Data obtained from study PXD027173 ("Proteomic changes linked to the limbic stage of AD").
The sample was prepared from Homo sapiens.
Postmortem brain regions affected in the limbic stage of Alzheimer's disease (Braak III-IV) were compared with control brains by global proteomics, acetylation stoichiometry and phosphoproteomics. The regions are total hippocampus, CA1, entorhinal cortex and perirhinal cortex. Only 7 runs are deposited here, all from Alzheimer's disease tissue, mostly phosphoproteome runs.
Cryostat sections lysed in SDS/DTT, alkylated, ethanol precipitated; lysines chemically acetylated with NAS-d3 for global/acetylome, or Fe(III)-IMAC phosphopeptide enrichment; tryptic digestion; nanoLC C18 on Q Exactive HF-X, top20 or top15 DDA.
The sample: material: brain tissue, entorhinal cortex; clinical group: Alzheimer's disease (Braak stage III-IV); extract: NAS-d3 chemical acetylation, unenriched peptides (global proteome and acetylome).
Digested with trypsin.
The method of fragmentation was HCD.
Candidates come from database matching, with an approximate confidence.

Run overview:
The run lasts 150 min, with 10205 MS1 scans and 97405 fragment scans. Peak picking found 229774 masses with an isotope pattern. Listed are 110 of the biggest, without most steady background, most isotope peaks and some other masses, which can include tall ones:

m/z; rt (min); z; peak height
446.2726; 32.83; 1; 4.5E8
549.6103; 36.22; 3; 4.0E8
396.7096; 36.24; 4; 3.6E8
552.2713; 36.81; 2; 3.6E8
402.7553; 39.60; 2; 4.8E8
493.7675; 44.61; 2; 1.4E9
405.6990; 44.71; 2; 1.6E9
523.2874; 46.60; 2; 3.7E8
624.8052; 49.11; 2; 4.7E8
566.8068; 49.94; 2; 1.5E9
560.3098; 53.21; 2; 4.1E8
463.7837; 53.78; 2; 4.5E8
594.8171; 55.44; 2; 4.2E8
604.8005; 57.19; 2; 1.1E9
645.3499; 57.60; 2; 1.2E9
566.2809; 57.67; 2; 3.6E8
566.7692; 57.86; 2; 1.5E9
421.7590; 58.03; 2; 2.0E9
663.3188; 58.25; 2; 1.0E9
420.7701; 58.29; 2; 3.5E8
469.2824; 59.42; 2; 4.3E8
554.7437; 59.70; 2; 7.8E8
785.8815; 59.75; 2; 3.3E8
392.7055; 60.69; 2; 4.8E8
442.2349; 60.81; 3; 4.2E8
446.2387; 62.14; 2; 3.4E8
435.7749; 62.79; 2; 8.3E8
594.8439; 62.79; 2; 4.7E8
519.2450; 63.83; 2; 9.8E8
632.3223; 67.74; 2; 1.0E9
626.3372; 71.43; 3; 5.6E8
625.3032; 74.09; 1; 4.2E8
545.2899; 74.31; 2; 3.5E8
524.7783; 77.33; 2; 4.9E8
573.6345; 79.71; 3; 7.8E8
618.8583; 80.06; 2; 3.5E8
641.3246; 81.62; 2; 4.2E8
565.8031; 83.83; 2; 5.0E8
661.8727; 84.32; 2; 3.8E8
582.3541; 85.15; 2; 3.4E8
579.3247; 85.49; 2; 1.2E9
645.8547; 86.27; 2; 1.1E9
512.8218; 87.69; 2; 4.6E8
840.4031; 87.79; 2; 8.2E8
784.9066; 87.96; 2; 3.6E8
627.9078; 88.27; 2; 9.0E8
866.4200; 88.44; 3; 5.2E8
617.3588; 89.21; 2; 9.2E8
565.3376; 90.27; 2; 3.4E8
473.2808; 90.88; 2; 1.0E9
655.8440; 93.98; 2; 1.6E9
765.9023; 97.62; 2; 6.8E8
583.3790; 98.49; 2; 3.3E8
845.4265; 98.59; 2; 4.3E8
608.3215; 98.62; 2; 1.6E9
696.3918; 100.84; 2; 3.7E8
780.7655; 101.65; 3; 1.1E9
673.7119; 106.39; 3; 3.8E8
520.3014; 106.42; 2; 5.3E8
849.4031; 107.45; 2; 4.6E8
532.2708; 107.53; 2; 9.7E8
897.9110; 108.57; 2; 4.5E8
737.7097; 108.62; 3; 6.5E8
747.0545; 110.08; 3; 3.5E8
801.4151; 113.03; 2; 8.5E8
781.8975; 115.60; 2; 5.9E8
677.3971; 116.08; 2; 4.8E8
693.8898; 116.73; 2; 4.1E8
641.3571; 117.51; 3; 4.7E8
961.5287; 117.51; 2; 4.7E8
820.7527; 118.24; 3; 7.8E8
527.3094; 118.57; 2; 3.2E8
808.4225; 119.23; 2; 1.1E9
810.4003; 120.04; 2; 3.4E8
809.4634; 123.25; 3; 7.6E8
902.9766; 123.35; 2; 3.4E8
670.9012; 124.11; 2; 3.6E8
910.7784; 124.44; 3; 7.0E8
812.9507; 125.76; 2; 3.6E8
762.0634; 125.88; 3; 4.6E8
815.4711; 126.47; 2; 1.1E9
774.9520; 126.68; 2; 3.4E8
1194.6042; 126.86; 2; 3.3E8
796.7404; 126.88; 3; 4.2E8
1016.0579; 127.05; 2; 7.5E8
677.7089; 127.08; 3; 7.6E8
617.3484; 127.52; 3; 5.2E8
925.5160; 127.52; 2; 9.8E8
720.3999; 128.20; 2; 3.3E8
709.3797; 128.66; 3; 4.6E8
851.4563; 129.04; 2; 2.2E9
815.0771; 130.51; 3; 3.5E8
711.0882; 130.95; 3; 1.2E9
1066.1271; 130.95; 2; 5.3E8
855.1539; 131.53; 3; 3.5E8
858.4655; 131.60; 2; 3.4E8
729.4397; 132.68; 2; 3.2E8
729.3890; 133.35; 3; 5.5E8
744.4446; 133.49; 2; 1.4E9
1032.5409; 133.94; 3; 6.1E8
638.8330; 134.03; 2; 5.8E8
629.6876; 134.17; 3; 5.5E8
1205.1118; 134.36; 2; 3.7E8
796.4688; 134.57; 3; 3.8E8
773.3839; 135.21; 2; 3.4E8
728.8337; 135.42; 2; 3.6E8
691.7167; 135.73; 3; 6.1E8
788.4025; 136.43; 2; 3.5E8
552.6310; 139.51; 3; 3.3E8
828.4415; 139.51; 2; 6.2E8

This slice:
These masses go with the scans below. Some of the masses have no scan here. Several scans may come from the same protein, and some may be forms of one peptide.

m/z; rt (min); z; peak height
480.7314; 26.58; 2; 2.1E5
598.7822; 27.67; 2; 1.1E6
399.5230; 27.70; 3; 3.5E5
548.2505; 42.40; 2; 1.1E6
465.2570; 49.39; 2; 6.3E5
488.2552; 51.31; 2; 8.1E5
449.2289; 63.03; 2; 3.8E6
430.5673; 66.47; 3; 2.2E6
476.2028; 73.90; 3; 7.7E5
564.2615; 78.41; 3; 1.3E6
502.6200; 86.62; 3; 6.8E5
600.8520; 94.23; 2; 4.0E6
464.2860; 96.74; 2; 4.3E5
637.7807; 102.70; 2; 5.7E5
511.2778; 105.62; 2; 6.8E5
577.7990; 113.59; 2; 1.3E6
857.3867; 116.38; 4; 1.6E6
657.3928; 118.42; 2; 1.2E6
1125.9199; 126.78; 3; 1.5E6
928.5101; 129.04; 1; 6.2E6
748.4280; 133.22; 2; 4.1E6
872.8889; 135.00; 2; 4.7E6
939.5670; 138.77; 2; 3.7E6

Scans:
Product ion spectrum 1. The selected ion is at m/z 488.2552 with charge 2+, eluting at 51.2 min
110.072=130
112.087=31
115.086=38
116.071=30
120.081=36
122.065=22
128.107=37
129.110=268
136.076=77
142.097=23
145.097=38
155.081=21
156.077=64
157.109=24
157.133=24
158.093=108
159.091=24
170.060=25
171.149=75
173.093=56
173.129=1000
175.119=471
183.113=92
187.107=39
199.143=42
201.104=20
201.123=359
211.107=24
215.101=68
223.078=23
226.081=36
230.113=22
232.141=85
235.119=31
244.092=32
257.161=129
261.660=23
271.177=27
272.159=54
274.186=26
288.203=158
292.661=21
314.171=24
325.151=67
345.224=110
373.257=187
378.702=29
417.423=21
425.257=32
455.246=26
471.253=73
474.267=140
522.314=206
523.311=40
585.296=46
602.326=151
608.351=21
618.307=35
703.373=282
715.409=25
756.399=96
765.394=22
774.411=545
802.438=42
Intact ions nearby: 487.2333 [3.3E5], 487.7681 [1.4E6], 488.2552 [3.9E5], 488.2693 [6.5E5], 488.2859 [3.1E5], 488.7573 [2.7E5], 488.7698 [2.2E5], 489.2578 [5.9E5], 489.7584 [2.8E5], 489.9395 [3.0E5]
Assigned peaks: 175.119 y1, 522.314 y4, 288.203 y2, 110.072 immonium H, 158.093 y1-NH3, 183.113 a2, 325.151 b3, 425.257 y3, 112.087 immonium R-NH3, 271.177 y2-NH3, 211.107 b2, 157.109 y1-H2O, 261.660 y4++, 765.394 y6
Peptide: (pyro)-QVNEPHIR
Probability: 80%
Runners-up: something unlisted, probability 20%
Probably mixed in: SLATQELGR (2+, m/z 487.77): 201.123 b2, 232.141 y2, 272.159 b3, 345.224 y3, 474.267 y4, 602.326 y5, 703.373 y6, 774.411 y7

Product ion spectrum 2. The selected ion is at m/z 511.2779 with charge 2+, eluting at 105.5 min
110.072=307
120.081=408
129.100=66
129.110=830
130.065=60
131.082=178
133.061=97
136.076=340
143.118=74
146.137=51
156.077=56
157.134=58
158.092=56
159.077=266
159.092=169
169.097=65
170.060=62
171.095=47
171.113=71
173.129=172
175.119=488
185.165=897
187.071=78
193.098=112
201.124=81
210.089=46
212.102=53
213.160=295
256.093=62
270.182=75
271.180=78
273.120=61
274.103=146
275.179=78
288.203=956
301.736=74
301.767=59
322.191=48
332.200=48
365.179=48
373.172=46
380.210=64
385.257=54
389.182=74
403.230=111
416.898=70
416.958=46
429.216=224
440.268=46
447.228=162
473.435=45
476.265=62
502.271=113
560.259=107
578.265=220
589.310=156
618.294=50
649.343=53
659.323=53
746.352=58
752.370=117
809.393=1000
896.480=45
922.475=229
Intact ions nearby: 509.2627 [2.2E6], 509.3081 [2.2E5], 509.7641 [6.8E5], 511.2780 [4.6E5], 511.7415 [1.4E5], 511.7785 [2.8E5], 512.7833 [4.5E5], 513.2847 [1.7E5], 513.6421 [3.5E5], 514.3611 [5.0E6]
Assigned peaks: 809.393 y6, 288.203 y2, 185.165 a2, 175.119 y1, 136.076 immonium Y, 213.160 b2, 922.475 y7, 578.265 int(YWDI), 159.092 immonium W, 589.310 y4, 752.370 y5, 502.271 precursor-H2O++, 403.230 y3, 271.180 y2-NH3, 270.182 b3, 143.118 int(LG-CO), 171.113 int(LG), 158.092 y1-NH3
Peptide: VLGYWDIR
Probability: 99%

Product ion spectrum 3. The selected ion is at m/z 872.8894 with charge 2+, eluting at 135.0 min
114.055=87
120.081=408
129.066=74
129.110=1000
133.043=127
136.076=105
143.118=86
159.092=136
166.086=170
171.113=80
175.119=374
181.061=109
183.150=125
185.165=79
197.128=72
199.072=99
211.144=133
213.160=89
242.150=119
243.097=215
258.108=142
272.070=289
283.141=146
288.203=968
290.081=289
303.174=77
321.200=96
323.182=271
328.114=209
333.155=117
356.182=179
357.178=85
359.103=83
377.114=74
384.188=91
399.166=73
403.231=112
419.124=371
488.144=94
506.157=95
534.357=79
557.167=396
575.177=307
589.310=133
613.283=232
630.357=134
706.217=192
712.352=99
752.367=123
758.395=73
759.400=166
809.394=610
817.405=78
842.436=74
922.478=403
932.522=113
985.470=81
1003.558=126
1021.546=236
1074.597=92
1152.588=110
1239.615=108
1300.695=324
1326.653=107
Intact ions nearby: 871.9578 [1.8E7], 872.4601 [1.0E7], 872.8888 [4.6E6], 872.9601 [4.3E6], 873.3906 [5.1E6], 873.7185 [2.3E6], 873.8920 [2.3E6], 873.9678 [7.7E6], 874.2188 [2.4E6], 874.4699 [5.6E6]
Against scan 2, this peptide measures about 723.22 Da heavier. Recurring here: that scan's y1, y2, y3, y4, y5, y6 and y7.
Assigned peaks: 288.203 y2, 809.394 y6, 922.478 y7, 175.119 y1, 419.124 b3, 575.177 b5-H2O, 272.070 b2-H2O, 290.081 b2, 1021.546 y8, 706.217 b6-H2O, 159.092 immonium W, 589.310 y4, 133.043 immonium C(cam), 752.367 y5, 403.231 y3, 1152.588 y9, 1239.615 y10, 1326.653 y11, 136.076 immonium Y, 506.157 b4, 488.144 b4-H2O, 213.160 int(VL), 143.118 int(LG-CO), 359.103 int(C(cam)ES-H2O), 171.113 int(LG), 185.165 int(VL-CO), 377.114 int(C(cam)ES)
Peptide: (ac)-SC(cam)ESSMVLGYWDIR
Probability: 99%

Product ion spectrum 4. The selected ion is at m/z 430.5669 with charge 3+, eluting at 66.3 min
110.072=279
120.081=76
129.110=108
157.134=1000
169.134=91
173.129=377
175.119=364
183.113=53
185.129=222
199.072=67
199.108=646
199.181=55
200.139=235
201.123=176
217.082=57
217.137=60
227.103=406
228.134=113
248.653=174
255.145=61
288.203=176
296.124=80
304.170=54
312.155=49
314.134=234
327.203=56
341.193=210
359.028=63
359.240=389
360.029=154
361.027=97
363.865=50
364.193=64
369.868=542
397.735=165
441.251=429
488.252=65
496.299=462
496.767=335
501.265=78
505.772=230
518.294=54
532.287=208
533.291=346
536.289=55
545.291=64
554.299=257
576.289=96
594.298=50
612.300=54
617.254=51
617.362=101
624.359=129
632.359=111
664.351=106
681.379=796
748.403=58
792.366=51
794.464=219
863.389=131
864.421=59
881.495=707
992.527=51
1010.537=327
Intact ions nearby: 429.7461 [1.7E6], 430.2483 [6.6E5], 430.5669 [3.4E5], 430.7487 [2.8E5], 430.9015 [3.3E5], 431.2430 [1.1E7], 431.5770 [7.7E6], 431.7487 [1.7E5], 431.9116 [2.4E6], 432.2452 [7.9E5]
Assigned peaks: 173.129 a2, 175.119 y1, 110.072 immonium H, 201.123 b2, 576.289 y4, 545.291 y9++, 536.289 y9-H2O++, 183.113 b2-H2O, 792.366 y6
Peptide: LSIIATDHTYR
Probability: 90%

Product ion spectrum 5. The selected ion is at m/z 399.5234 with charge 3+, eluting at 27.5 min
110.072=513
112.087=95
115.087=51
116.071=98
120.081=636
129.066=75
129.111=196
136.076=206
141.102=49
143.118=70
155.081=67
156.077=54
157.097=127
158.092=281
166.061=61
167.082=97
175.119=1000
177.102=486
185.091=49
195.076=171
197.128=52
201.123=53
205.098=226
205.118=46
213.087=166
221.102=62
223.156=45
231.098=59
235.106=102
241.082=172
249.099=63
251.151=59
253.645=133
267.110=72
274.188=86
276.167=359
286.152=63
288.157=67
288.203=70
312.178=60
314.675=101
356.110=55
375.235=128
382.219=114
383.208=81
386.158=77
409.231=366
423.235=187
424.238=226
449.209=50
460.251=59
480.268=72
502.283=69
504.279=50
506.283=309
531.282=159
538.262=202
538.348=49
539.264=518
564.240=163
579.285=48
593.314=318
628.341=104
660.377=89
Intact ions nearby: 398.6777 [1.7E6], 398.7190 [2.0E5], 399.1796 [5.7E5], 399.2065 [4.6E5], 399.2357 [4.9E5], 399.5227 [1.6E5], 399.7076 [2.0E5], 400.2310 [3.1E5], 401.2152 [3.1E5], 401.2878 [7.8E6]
Assigned peaks: 175.119 y1, 158.092 y1-NH3, 136.076 immonium Y, 564.240 b4, 375.235 y3, 112.087 immonium R-NH3, 274.188 y2, 286.152 b2, 504.279 y4, 449.209 b3
Peptide: REYDEETVR
Probability: 99%

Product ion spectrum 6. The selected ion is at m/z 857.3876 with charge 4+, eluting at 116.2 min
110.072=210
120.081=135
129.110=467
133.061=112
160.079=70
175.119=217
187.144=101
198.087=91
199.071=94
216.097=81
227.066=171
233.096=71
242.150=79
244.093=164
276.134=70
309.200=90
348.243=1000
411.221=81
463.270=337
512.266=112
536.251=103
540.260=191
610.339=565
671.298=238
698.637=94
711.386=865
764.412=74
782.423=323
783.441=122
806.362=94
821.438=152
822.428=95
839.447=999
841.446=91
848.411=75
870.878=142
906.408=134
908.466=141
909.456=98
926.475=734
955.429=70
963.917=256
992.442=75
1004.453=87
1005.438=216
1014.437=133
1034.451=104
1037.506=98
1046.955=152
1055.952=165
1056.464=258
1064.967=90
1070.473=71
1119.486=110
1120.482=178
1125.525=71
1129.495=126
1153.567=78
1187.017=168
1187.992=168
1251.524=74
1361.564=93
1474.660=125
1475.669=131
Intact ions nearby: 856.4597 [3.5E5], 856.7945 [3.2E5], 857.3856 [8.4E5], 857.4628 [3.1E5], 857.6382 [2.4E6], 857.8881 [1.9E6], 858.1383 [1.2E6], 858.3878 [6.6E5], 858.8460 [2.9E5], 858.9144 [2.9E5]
Assigned peaks: 1056.464 b18-NH3++, 963.917 b16++, 671.298 b6, 1005.438 b17-H2O++, 110.072 immonium H, 540.260 b5, 1120.482 b19-H2O++, 1055.952 b18-H2O++, 870.878 b14++, 120.081 immonium F, 906.408 b15++, 1014.437 b17++, 1475.669 b12 isotope, 1129.495 b19++, 1474.660 b12, 512.266 a5, 1119.486 b9, 1037.506 y10-H2O, 806.362 b13++, 1361.564 b11, 1064.967 b18++, 1004.453 b8, 233.096 b2
Peptide: MTVAHMWFDNQIHEADTTENQSGVSFDKTS
Probability: 90%

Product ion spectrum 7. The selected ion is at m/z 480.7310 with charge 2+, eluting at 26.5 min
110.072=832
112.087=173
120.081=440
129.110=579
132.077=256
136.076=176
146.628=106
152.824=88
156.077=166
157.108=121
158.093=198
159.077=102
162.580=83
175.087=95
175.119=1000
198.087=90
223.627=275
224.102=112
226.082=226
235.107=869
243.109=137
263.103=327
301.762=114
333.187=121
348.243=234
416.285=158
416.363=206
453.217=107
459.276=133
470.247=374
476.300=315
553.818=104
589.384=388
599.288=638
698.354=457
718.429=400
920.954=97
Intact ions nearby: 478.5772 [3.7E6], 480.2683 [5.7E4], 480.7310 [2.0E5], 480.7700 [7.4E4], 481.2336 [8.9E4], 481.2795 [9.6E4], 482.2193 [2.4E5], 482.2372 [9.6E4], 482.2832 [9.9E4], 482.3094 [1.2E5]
Assigned peaks: 175.119 y1, 235.107 a2, 110.072 immonium H, 599.288 y5, 698.354 y6, 120.081 immonium F, 470.247 y4, 263.103 b2, 158.093 y1-NH3, 112.087 immonium R-NH3, 333.187 y3, 157.108 y1-H2O, 453.217 y4-NH3, 159.077 int(SA)
Peptide: DFVEHSAR
Probability: 90%

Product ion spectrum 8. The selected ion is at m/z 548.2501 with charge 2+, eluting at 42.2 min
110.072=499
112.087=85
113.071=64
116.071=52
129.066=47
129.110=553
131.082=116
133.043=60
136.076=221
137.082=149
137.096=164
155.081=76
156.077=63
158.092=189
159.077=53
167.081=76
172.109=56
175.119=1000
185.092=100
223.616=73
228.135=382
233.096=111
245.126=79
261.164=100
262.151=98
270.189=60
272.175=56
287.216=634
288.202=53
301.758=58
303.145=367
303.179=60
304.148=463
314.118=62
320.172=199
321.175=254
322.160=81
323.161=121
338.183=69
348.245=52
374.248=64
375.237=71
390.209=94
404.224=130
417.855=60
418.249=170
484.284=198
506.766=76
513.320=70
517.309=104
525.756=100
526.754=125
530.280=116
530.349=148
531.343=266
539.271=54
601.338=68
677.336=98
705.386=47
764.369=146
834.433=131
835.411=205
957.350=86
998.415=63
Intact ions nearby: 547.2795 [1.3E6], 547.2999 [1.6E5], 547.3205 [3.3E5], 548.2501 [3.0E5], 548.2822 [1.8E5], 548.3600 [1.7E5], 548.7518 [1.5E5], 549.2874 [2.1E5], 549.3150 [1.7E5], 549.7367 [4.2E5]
Assigned peaks: 175.119 y1, 835.411 y7, 158.092 y1-NH3, 764.369 y6, 404.224 y3, 233.096 a2, 517.309 y4, 677.336 y5, 112.087 immonium R-NH3, 314.118 b3-H2O, 133.043 immonium C(cam), 303.179 y2
Peptide: EMASC(cam)ITQR
Probability: 99%

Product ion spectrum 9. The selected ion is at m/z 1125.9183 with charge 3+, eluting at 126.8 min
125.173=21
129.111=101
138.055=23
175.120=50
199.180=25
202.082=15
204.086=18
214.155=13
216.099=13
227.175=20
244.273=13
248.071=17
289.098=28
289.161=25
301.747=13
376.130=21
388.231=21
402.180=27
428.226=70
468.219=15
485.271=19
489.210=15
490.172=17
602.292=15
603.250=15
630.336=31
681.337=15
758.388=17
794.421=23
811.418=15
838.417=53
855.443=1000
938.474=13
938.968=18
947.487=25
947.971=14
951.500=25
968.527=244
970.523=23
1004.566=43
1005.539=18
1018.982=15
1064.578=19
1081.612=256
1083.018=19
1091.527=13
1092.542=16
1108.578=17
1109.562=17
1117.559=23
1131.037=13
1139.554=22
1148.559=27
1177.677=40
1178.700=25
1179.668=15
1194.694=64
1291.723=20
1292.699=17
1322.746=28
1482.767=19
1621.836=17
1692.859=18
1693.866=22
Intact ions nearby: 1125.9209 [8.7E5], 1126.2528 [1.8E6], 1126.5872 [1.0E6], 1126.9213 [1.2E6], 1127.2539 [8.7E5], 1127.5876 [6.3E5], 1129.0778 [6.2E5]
Assigned peaks: 855.443 y7, 1081.612 y9, 968.527 y8, 428.226 y7++, 1194.694 y10, 838.417 y7-NH3, 175.120 y1, 1177.677 b10, 630.336 y5, 289.098 int(C(cam)Q), 1322.746 y11, 402.180 int(C(cam)QI), 947.487 b17++, 199.180 int(IL-CO), 289.161 y2, 951.500 y8-NH3, 1139.554 b20-NH3++, 1693.866 b15 isotope, 376.130 int(SC(cam)Q), 388.231 y3, 227.175 int(IL), 1291.723 b11, 1064.578 y9-NH3, 1083.018 b19-NH3++, 1482.767 y12, 938.968 b17-NH3++, 1692.859 b15, 490.172 int(NSC(cam)Q), 758.388 y6, 1621.836 b14, 248.071 int(SC(cam)), 489.210 int(SC(cam)QI), 811.418 b14++, 468.219 int(PQNQ), 202.082 int(NS), 1018.982 b18-NH3++, 1091.527 b19++, 216.099 int(NT), 938.474 b17-H2O++
Peptide: VIC(cam)ILSHP(ox)IKNTNDANSC(cam)QIIIPQNQVNR
Probability: 70%
Runners-up: something unlisted, probability 30%

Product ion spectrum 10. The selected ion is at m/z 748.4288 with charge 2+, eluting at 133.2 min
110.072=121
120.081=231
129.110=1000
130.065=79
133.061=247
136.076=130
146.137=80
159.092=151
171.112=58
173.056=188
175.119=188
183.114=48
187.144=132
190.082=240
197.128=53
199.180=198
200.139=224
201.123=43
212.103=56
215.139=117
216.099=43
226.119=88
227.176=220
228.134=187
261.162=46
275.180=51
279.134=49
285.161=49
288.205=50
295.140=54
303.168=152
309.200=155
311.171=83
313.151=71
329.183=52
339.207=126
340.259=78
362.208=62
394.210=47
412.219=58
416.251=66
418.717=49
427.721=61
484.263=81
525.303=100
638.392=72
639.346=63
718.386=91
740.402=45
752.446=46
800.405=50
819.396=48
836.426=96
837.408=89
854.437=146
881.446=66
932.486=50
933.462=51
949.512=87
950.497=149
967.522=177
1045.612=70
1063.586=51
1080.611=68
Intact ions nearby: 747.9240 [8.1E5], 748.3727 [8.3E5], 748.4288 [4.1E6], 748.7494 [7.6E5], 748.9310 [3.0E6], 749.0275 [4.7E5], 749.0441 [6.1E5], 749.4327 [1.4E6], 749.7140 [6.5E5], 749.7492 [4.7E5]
Assigned peaks: 133.061 y1, 190.082 y2, 200.139 a2, 173.056 y2-NH3, 228.134 b2, 967.522 b9, 303.168 y3, 950.497 b9-NH3, 854.437 b8, 525.303 int(PNTVI), 836.426 b8-H2O, 837.408 b8-NH3, 949.512 b9-H2O, 311.171 b3-H2O, 340.259 int(IIL), 638.392 int(PNTVII), 313.151 int(TNP), 1080.611 b10, 416.251 y4, 412.219 int(PNTV), 295.140 int(TNP-H2O), 329.183 b3, 1063.586 b10-NH3
Peptide: NLTNPNTVIILIGN
Probability: 99%

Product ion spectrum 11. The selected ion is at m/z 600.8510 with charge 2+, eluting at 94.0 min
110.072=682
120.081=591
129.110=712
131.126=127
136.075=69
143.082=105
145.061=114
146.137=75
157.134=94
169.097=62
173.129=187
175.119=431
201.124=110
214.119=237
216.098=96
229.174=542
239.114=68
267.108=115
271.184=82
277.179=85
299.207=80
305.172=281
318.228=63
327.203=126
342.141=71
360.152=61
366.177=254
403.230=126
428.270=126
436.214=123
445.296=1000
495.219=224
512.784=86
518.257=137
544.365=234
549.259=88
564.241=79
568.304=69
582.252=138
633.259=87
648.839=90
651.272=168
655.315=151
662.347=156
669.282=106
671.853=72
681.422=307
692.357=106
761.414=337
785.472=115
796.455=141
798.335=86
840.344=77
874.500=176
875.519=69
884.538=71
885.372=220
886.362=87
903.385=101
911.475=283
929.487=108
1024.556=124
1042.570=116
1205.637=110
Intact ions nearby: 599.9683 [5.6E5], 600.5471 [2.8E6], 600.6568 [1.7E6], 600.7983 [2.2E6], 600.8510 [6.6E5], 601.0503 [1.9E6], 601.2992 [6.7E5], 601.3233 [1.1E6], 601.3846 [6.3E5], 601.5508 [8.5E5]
Assigned peaks: 175.119 y1, 761.414 y7, 214.119 b3, 874.500 y8, 662.347 y6, 327.203 b4, 143.082 b2, 549.259 y5, 299.207 a4
Peptide: AAALIVLTESGR
Probability: 90%

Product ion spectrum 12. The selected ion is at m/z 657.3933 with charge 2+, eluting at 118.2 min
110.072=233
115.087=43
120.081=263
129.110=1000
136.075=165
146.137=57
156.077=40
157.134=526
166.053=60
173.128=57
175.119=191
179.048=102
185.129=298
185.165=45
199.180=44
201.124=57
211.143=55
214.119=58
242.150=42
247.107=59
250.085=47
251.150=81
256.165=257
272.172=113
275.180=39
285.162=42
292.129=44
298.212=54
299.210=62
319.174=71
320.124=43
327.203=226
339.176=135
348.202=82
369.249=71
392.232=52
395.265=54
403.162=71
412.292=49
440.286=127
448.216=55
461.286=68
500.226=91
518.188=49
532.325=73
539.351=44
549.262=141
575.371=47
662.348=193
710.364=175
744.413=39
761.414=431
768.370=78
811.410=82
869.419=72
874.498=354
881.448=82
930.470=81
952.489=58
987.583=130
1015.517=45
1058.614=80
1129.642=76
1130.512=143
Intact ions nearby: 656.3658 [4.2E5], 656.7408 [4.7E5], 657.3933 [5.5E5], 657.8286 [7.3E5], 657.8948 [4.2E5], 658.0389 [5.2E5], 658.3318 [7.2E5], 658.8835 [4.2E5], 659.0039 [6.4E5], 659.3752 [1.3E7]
Relative to scan 11, this peptide measures about 113.08 Da heavier. Recurring here: that scan's y1, y5, y6, y7 and y8. Moved by the same mass: scan 11's b2 to 256.165 (b3 here), b3 to 327.203 (b4 here), b4 to 440.286 (b5 here).
Assigned peaks: 157.134 a2, 761.414 y7, 874.498 y8, 185.129 b2, 256.165 b3, 327.203 b4, 662.348 y6, 175.119 y1, 549.262 y5, 987.583 y9, 440.286 b5, 1058.614 y10, 319.174 y3, 369.249 int(AALI), 299.210 a4, 214.119 int(AAA), 448.216 y4, 298.212 int(ALI), 412.292 a5
Peptide: LAAALIVLTESGR
Probability: 99%

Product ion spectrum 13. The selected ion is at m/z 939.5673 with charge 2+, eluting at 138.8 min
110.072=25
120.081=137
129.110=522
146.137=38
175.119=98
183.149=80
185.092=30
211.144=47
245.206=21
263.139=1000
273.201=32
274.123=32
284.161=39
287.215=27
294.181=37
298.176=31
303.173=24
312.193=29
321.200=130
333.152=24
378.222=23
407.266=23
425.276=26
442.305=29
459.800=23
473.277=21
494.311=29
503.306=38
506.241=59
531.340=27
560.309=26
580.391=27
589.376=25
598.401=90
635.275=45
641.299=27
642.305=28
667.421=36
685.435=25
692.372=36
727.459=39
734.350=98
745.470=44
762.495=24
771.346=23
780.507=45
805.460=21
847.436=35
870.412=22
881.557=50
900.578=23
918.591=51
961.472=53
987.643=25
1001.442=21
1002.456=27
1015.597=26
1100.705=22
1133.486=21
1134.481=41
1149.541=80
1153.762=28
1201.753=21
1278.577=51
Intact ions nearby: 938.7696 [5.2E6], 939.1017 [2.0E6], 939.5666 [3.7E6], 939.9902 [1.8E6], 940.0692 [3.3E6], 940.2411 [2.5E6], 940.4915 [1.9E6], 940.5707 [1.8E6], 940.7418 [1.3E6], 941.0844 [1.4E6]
Assigned peaks: -
Peptide: no reliable match

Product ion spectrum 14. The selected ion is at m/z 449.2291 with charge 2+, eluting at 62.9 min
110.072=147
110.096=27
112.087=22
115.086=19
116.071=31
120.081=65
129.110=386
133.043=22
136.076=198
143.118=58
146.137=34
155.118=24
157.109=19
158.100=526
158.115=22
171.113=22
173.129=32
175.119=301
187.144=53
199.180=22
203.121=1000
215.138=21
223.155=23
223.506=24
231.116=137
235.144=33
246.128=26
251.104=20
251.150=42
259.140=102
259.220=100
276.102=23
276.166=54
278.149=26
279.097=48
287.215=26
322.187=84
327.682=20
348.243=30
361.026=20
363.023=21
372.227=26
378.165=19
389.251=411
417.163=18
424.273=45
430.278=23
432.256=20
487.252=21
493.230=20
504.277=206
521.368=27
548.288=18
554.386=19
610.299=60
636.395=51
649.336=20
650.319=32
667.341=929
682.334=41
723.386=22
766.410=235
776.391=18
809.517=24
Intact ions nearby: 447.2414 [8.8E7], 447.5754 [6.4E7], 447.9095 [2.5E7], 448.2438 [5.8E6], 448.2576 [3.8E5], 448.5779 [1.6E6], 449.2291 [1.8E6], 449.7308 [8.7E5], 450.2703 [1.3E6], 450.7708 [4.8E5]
Assigned peaks: 203.121 a2, 667.341 y5, 389.251 y3, 175.119 y1, 766.410 y6, 504.277 y4, 136.076 immonium Y, 231.116 b2, 259.140 y2-NH3, 276.166 y2, 187.144 int(IT-CO), 279.097 int(YD), 650.319 y5-NH3, 372.227 y3-NH3, 112.087 immonium R-NH3, 487.252 y4-NH3, 215.138 int(IT), 649.336 y5-H2O, 251.104 int(YD-CO), 493.230 int(YDIT), 157.109 y1-H2O, 378.165 int(VYD)
Peptide: MVYDITR
Probability: 99%

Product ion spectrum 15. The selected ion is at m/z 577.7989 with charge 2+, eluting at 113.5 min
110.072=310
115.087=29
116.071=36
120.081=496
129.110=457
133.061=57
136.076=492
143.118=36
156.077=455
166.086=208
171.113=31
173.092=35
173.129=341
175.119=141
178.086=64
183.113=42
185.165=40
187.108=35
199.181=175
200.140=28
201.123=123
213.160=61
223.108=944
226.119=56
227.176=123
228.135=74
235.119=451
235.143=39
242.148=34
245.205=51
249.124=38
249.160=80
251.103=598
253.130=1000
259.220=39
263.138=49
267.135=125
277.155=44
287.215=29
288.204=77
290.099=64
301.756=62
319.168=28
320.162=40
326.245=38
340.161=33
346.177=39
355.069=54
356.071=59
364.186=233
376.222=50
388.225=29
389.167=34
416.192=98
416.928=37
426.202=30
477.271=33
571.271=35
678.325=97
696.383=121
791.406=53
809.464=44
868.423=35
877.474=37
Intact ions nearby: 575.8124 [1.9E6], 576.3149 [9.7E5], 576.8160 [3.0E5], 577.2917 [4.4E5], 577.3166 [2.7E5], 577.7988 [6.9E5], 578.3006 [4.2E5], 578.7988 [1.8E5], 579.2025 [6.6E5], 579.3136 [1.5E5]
Assigned peaks: 253.130 y2, 223.108 a2, 251.103 b2, 136.076 immonium Y, 156.077 y1, 235.119 y2-H2O, 110.072 immonium H, 364.186 b3, 199.181 int(LL-CO), 227.176 int(LL), 416.192 y3, 678.325 y5, 249.160 int(YL-CO), 213.160 int(LV), 791.406 y6, 376.222 int(LVY), 263.138 int(VY), 277.155 int(YL), 185.165 int(LV-CO), 235.143 int(VY-CO), 346.177 b3-H2O, 326.245 int(LLV), 477.271 b4, 426.202 int(VYY)
Peptide: SYLLVYYPH
Probability: 98%

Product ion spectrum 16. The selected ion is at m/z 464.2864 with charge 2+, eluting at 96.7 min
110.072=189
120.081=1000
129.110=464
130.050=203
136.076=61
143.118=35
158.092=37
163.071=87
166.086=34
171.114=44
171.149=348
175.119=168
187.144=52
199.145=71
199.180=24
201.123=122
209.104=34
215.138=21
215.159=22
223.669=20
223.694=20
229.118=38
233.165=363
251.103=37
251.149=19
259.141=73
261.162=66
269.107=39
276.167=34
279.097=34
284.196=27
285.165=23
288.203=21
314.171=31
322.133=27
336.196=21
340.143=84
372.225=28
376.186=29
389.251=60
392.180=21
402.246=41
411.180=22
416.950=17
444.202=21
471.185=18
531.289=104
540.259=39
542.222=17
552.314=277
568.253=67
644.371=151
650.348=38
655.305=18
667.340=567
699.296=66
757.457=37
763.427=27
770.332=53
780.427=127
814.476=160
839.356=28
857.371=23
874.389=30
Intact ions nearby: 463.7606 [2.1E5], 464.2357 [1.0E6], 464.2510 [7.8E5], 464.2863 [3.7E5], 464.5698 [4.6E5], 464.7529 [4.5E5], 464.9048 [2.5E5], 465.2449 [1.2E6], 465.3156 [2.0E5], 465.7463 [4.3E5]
Assigned peaks: 175.119 y1, 814.476 y7, 644.371 y5, 531.289 y4, 171.114 b2, 402.246 y3, 757.457 y6, 158.092 y1-NH3, 143.118 a2, 284.196 b3, 288.203 y2
Peptide: LGLLENLR
Probability: 90%

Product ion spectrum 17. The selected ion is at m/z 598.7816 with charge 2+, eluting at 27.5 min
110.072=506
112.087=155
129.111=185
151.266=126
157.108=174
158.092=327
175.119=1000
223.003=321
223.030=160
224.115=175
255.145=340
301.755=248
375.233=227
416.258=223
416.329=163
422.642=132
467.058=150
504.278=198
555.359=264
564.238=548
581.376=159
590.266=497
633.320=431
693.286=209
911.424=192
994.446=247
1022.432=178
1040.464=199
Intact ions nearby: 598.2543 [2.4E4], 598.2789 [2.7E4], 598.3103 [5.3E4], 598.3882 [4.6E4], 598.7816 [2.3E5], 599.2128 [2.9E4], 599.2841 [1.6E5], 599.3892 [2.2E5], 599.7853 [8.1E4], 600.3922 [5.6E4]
Same neutral mass as scan 5, at another charge and at about the same time. The peaks in common include that scan's b4, y1, y3 and y4.
Assigned peaks: 175.119 y1, 564.238 b4, 590.266 precursor-NH3++, 633.320 y5, 158.092 y1-NH3, 994.446 a8, 375.233 y3, 693.286 b5, 1040.464 y8, 504.278 y4, 911.424 y7, 129.111 a1, 1022.432 b8, 157.108 y1-H2O, 112.087 immonium R-NH3
Peptide: REYDEETVR
Probability: 99%

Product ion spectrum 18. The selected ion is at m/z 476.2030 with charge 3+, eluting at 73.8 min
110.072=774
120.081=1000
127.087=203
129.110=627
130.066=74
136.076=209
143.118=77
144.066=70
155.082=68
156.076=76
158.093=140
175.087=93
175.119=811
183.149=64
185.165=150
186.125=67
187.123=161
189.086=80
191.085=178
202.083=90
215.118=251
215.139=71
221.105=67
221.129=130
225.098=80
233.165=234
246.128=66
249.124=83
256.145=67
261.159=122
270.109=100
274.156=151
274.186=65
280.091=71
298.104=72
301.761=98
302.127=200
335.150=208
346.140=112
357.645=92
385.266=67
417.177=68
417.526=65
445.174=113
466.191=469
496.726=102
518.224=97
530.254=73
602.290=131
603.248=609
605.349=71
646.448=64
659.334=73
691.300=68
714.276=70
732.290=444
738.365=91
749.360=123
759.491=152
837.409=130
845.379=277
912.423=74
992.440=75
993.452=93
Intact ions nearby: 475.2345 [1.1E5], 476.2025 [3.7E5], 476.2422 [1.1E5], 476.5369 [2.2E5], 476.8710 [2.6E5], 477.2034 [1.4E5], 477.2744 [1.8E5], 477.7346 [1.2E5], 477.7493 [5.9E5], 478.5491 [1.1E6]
Assigned peaks: 120.081 immonium F, 175.119 y1, 110.072 immonium H, 603.248 y4, 466.191 y3, 732.290 y5, 845.379 y6, 233.165 int(FL-CO), 335.150 y2, 302.127 y4++, 191.085 a2, 158.093 y1-NH3, 221.129 int(TF-CO), 261.159 int(FL), 496.726 y7++, 270.109 b3-CH4SO, 518.224 b5-CH4SO, 357.645 y5-H2O++, 249.124 int(TF), 992.440 y7, 714.276 y5-H2O, 155.082 b2-CH4SO
Peptide: M(ox)ADTFLEHMC(cam)R
Probability: 99%

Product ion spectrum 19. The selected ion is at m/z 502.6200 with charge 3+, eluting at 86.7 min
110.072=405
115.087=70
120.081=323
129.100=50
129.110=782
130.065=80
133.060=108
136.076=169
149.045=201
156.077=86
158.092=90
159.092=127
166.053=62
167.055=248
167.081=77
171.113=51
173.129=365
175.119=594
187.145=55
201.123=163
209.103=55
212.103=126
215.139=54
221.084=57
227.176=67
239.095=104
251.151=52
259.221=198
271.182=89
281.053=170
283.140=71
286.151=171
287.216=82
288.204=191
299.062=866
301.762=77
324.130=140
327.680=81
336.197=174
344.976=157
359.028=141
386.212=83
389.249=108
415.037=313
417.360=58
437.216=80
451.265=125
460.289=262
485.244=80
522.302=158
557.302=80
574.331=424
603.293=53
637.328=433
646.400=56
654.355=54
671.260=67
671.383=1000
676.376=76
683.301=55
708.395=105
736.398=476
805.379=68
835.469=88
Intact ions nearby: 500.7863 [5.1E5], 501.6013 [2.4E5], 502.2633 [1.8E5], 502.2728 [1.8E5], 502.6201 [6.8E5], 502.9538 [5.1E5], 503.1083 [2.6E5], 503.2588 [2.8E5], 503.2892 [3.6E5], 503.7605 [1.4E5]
Assigned peaks: 671.383 y6, 175.119 y1, 736.398 b7, 637.328 b6, 574.331 y5, 110.072 immonium H, 173.129 a2, 460.289 y4, 288.204 y2, 336.197 y6++, 201.123 b2, 522.302 b5, 324.130 int(HAD), 212.103 int(PN), 451.265 b4, 389.249 y3, 158.092 y1-NH3, 835.469 b8, 327.680 y6-NH3++, 437.216 int(LHAD), 557.302 y5-NH3, 283.140 int(PNA), 227.176 int(LL), 187.145 int(TI-CO), 209.103 int(HA), 215.139 int(TI), 654.355 y6-NH3, 251.151 int(LH)
Peptide: SLLHADVVPNATIR
Probability: 99%

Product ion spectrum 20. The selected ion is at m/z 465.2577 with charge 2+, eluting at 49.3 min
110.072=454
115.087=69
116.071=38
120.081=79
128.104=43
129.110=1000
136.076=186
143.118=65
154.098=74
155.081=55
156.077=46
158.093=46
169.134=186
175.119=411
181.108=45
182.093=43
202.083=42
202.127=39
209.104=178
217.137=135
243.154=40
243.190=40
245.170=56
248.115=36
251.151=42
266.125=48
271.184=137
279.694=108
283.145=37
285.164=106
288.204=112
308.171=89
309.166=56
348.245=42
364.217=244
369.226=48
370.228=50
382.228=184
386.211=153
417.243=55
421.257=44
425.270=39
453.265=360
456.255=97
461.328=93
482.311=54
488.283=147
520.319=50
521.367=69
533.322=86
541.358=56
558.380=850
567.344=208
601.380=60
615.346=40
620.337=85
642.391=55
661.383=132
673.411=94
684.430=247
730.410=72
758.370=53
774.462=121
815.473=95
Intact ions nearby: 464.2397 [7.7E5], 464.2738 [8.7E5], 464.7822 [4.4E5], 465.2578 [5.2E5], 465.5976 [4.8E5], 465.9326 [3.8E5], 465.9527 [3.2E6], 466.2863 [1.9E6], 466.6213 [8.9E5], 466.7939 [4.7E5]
Assigned peaks: 175.119 y1, 488.283 y4, 456.255 precursor-H2O++, 730.410 y6, 417.243 y3, 158.093 y1-NH3, 182.093 b2-H2O
Peptide: QAELAIER
Probability: 65%
Runners-up: something unlisted, probability 35%

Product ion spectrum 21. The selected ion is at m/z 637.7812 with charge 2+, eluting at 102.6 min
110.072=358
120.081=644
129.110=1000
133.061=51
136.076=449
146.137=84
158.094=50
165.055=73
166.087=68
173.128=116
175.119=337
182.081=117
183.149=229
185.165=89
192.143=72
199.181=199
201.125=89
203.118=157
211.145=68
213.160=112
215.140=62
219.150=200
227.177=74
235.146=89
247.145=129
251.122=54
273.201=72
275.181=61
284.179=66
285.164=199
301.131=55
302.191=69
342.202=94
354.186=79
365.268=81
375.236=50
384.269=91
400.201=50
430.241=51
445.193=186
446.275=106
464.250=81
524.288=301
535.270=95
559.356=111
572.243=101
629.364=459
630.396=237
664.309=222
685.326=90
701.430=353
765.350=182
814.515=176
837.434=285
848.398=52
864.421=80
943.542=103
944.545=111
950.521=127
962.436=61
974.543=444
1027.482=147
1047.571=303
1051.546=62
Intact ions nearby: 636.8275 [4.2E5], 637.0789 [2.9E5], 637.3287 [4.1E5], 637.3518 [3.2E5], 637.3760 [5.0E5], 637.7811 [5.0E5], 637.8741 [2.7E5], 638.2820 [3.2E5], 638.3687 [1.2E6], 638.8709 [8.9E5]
Assigned peaks: 120.081 immonium F, 136.076 immonium Y, 110.072 immonium H, 182.081 y1, 572.243 b5, 685.326 b6, 962.436 b8, 848.398 b7
Peptide: ASFHELYNMY
Probability: 70%
Runners-up: something unlisted, probability 30%

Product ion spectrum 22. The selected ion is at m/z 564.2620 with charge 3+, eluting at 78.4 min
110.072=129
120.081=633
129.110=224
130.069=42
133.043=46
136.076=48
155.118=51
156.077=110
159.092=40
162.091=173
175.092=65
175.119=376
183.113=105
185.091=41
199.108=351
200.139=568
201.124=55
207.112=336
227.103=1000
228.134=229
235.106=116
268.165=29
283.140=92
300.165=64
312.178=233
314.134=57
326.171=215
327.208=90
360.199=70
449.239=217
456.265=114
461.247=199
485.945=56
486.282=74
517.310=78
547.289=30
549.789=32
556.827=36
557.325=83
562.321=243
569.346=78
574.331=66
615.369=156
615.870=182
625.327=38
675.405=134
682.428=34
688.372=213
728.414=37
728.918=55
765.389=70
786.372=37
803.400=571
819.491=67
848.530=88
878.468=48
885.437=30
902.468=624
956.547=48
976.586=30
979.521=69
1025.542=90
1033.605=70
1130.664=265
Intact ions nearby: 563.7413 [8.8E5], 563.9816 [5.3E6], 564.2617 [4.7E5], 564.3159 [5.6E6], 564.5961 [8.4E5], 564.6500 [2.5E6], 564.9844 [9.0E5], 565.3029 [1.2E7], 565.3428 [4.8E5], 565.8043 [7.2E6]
Assigned peaks: 120.081 immonium F, 175.119 y1, 110.072 immonium H, 765.389 y7, 979.521 y9, 175.092 a2, 878.468 y8, 133.043 immonium C(cam), 549.789 y10-H2O++
Peptide: MADC(cam)PHTIGVEFGTR
Probability: 45%
Runners-up: something unlisted, probability 55%

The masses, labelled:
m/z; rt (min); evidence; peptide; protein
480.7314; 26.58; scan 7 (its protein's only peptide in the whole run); DFVEHSAR; PCK2 (rests on one peptide)
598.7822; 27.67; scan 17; REYDEETVR; NADK2
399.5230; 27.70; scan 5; REYDEETVR; NADK2
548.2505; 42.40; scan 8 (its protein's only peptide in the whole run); EMASC(cam)ITQR; TSR2 (rests on one peptide)
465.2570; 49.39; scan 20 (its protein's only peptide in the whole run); QAELAIER (uncertain); PI4K2A, if the peptide is right (rests on one peptide)
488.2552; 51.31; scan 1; (pyro)-QVNEPHIR (uncertain); COL6A1, if the peptide is right
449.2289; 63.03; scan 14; MVYDITR; RAB14
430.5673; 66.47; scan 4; LSIIATDHTYR; COL6A1
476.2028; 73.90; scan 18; M(ox)ADTFLEHMC(cam)R; PKM
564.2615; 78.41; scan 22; MADC(cam)PHTIGVEFGTR (only a guess); RAB14, if the peptide is right
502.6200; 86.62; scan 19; SLLHADVVPNATIR; PI4KA (or a close relative)
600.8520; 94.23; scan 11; AAALIVLTESGR; a variant or close relative of PKM
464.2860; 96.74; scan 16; LGLLENLR; MYO1C
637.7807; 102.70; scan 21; ASFHELYNMY (uncertain); MYO6, if the peptide is right
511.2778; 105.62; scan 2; VLGYWDIR; GSTM3
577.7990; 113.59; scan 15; SYLLVYYPH; SNX4
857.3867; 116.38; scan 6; MTVAHMWFDNQIHEADTTENQSGVSFDKTS; ATP1A1
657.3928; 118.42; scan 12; LAAALIVLTESGR; a variant or close relative of PKM
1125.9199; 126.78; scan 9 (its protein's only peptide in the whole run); VIC(cam)ILSHP(ox)IKNTNDANSC(cam)QIIIPQNQVNR (uncertain); GDI2, if the peptide is right (rests on one peptide)
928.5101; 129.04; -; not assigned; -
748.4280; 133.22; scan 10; NLTNPNTVIILIGN; RAB14
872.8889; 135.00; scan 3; (ac)-SC(cam)ESSMVLGYWDIR; GSTM3
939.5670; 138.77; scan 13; not assigned; -

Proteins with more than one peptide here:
- Scans 2 and 3: 2 peptides of Glutathione S-transferase Mu 3 (GSTM3, P21266). These scans cover residues 2-15 of its 225 residues.
- Scans 10 and 14: 2 peptides of Ras-related protein Rab-14 (RAB14, P61106). These scans cover residues 89-95 and 111-124 of its 215 residues. Scan 22 may belong here too.
- Scans 11, 12 and 18: 3 peptides of Pyruvate kinase PKM (PKM, P14618) or of its close relatives.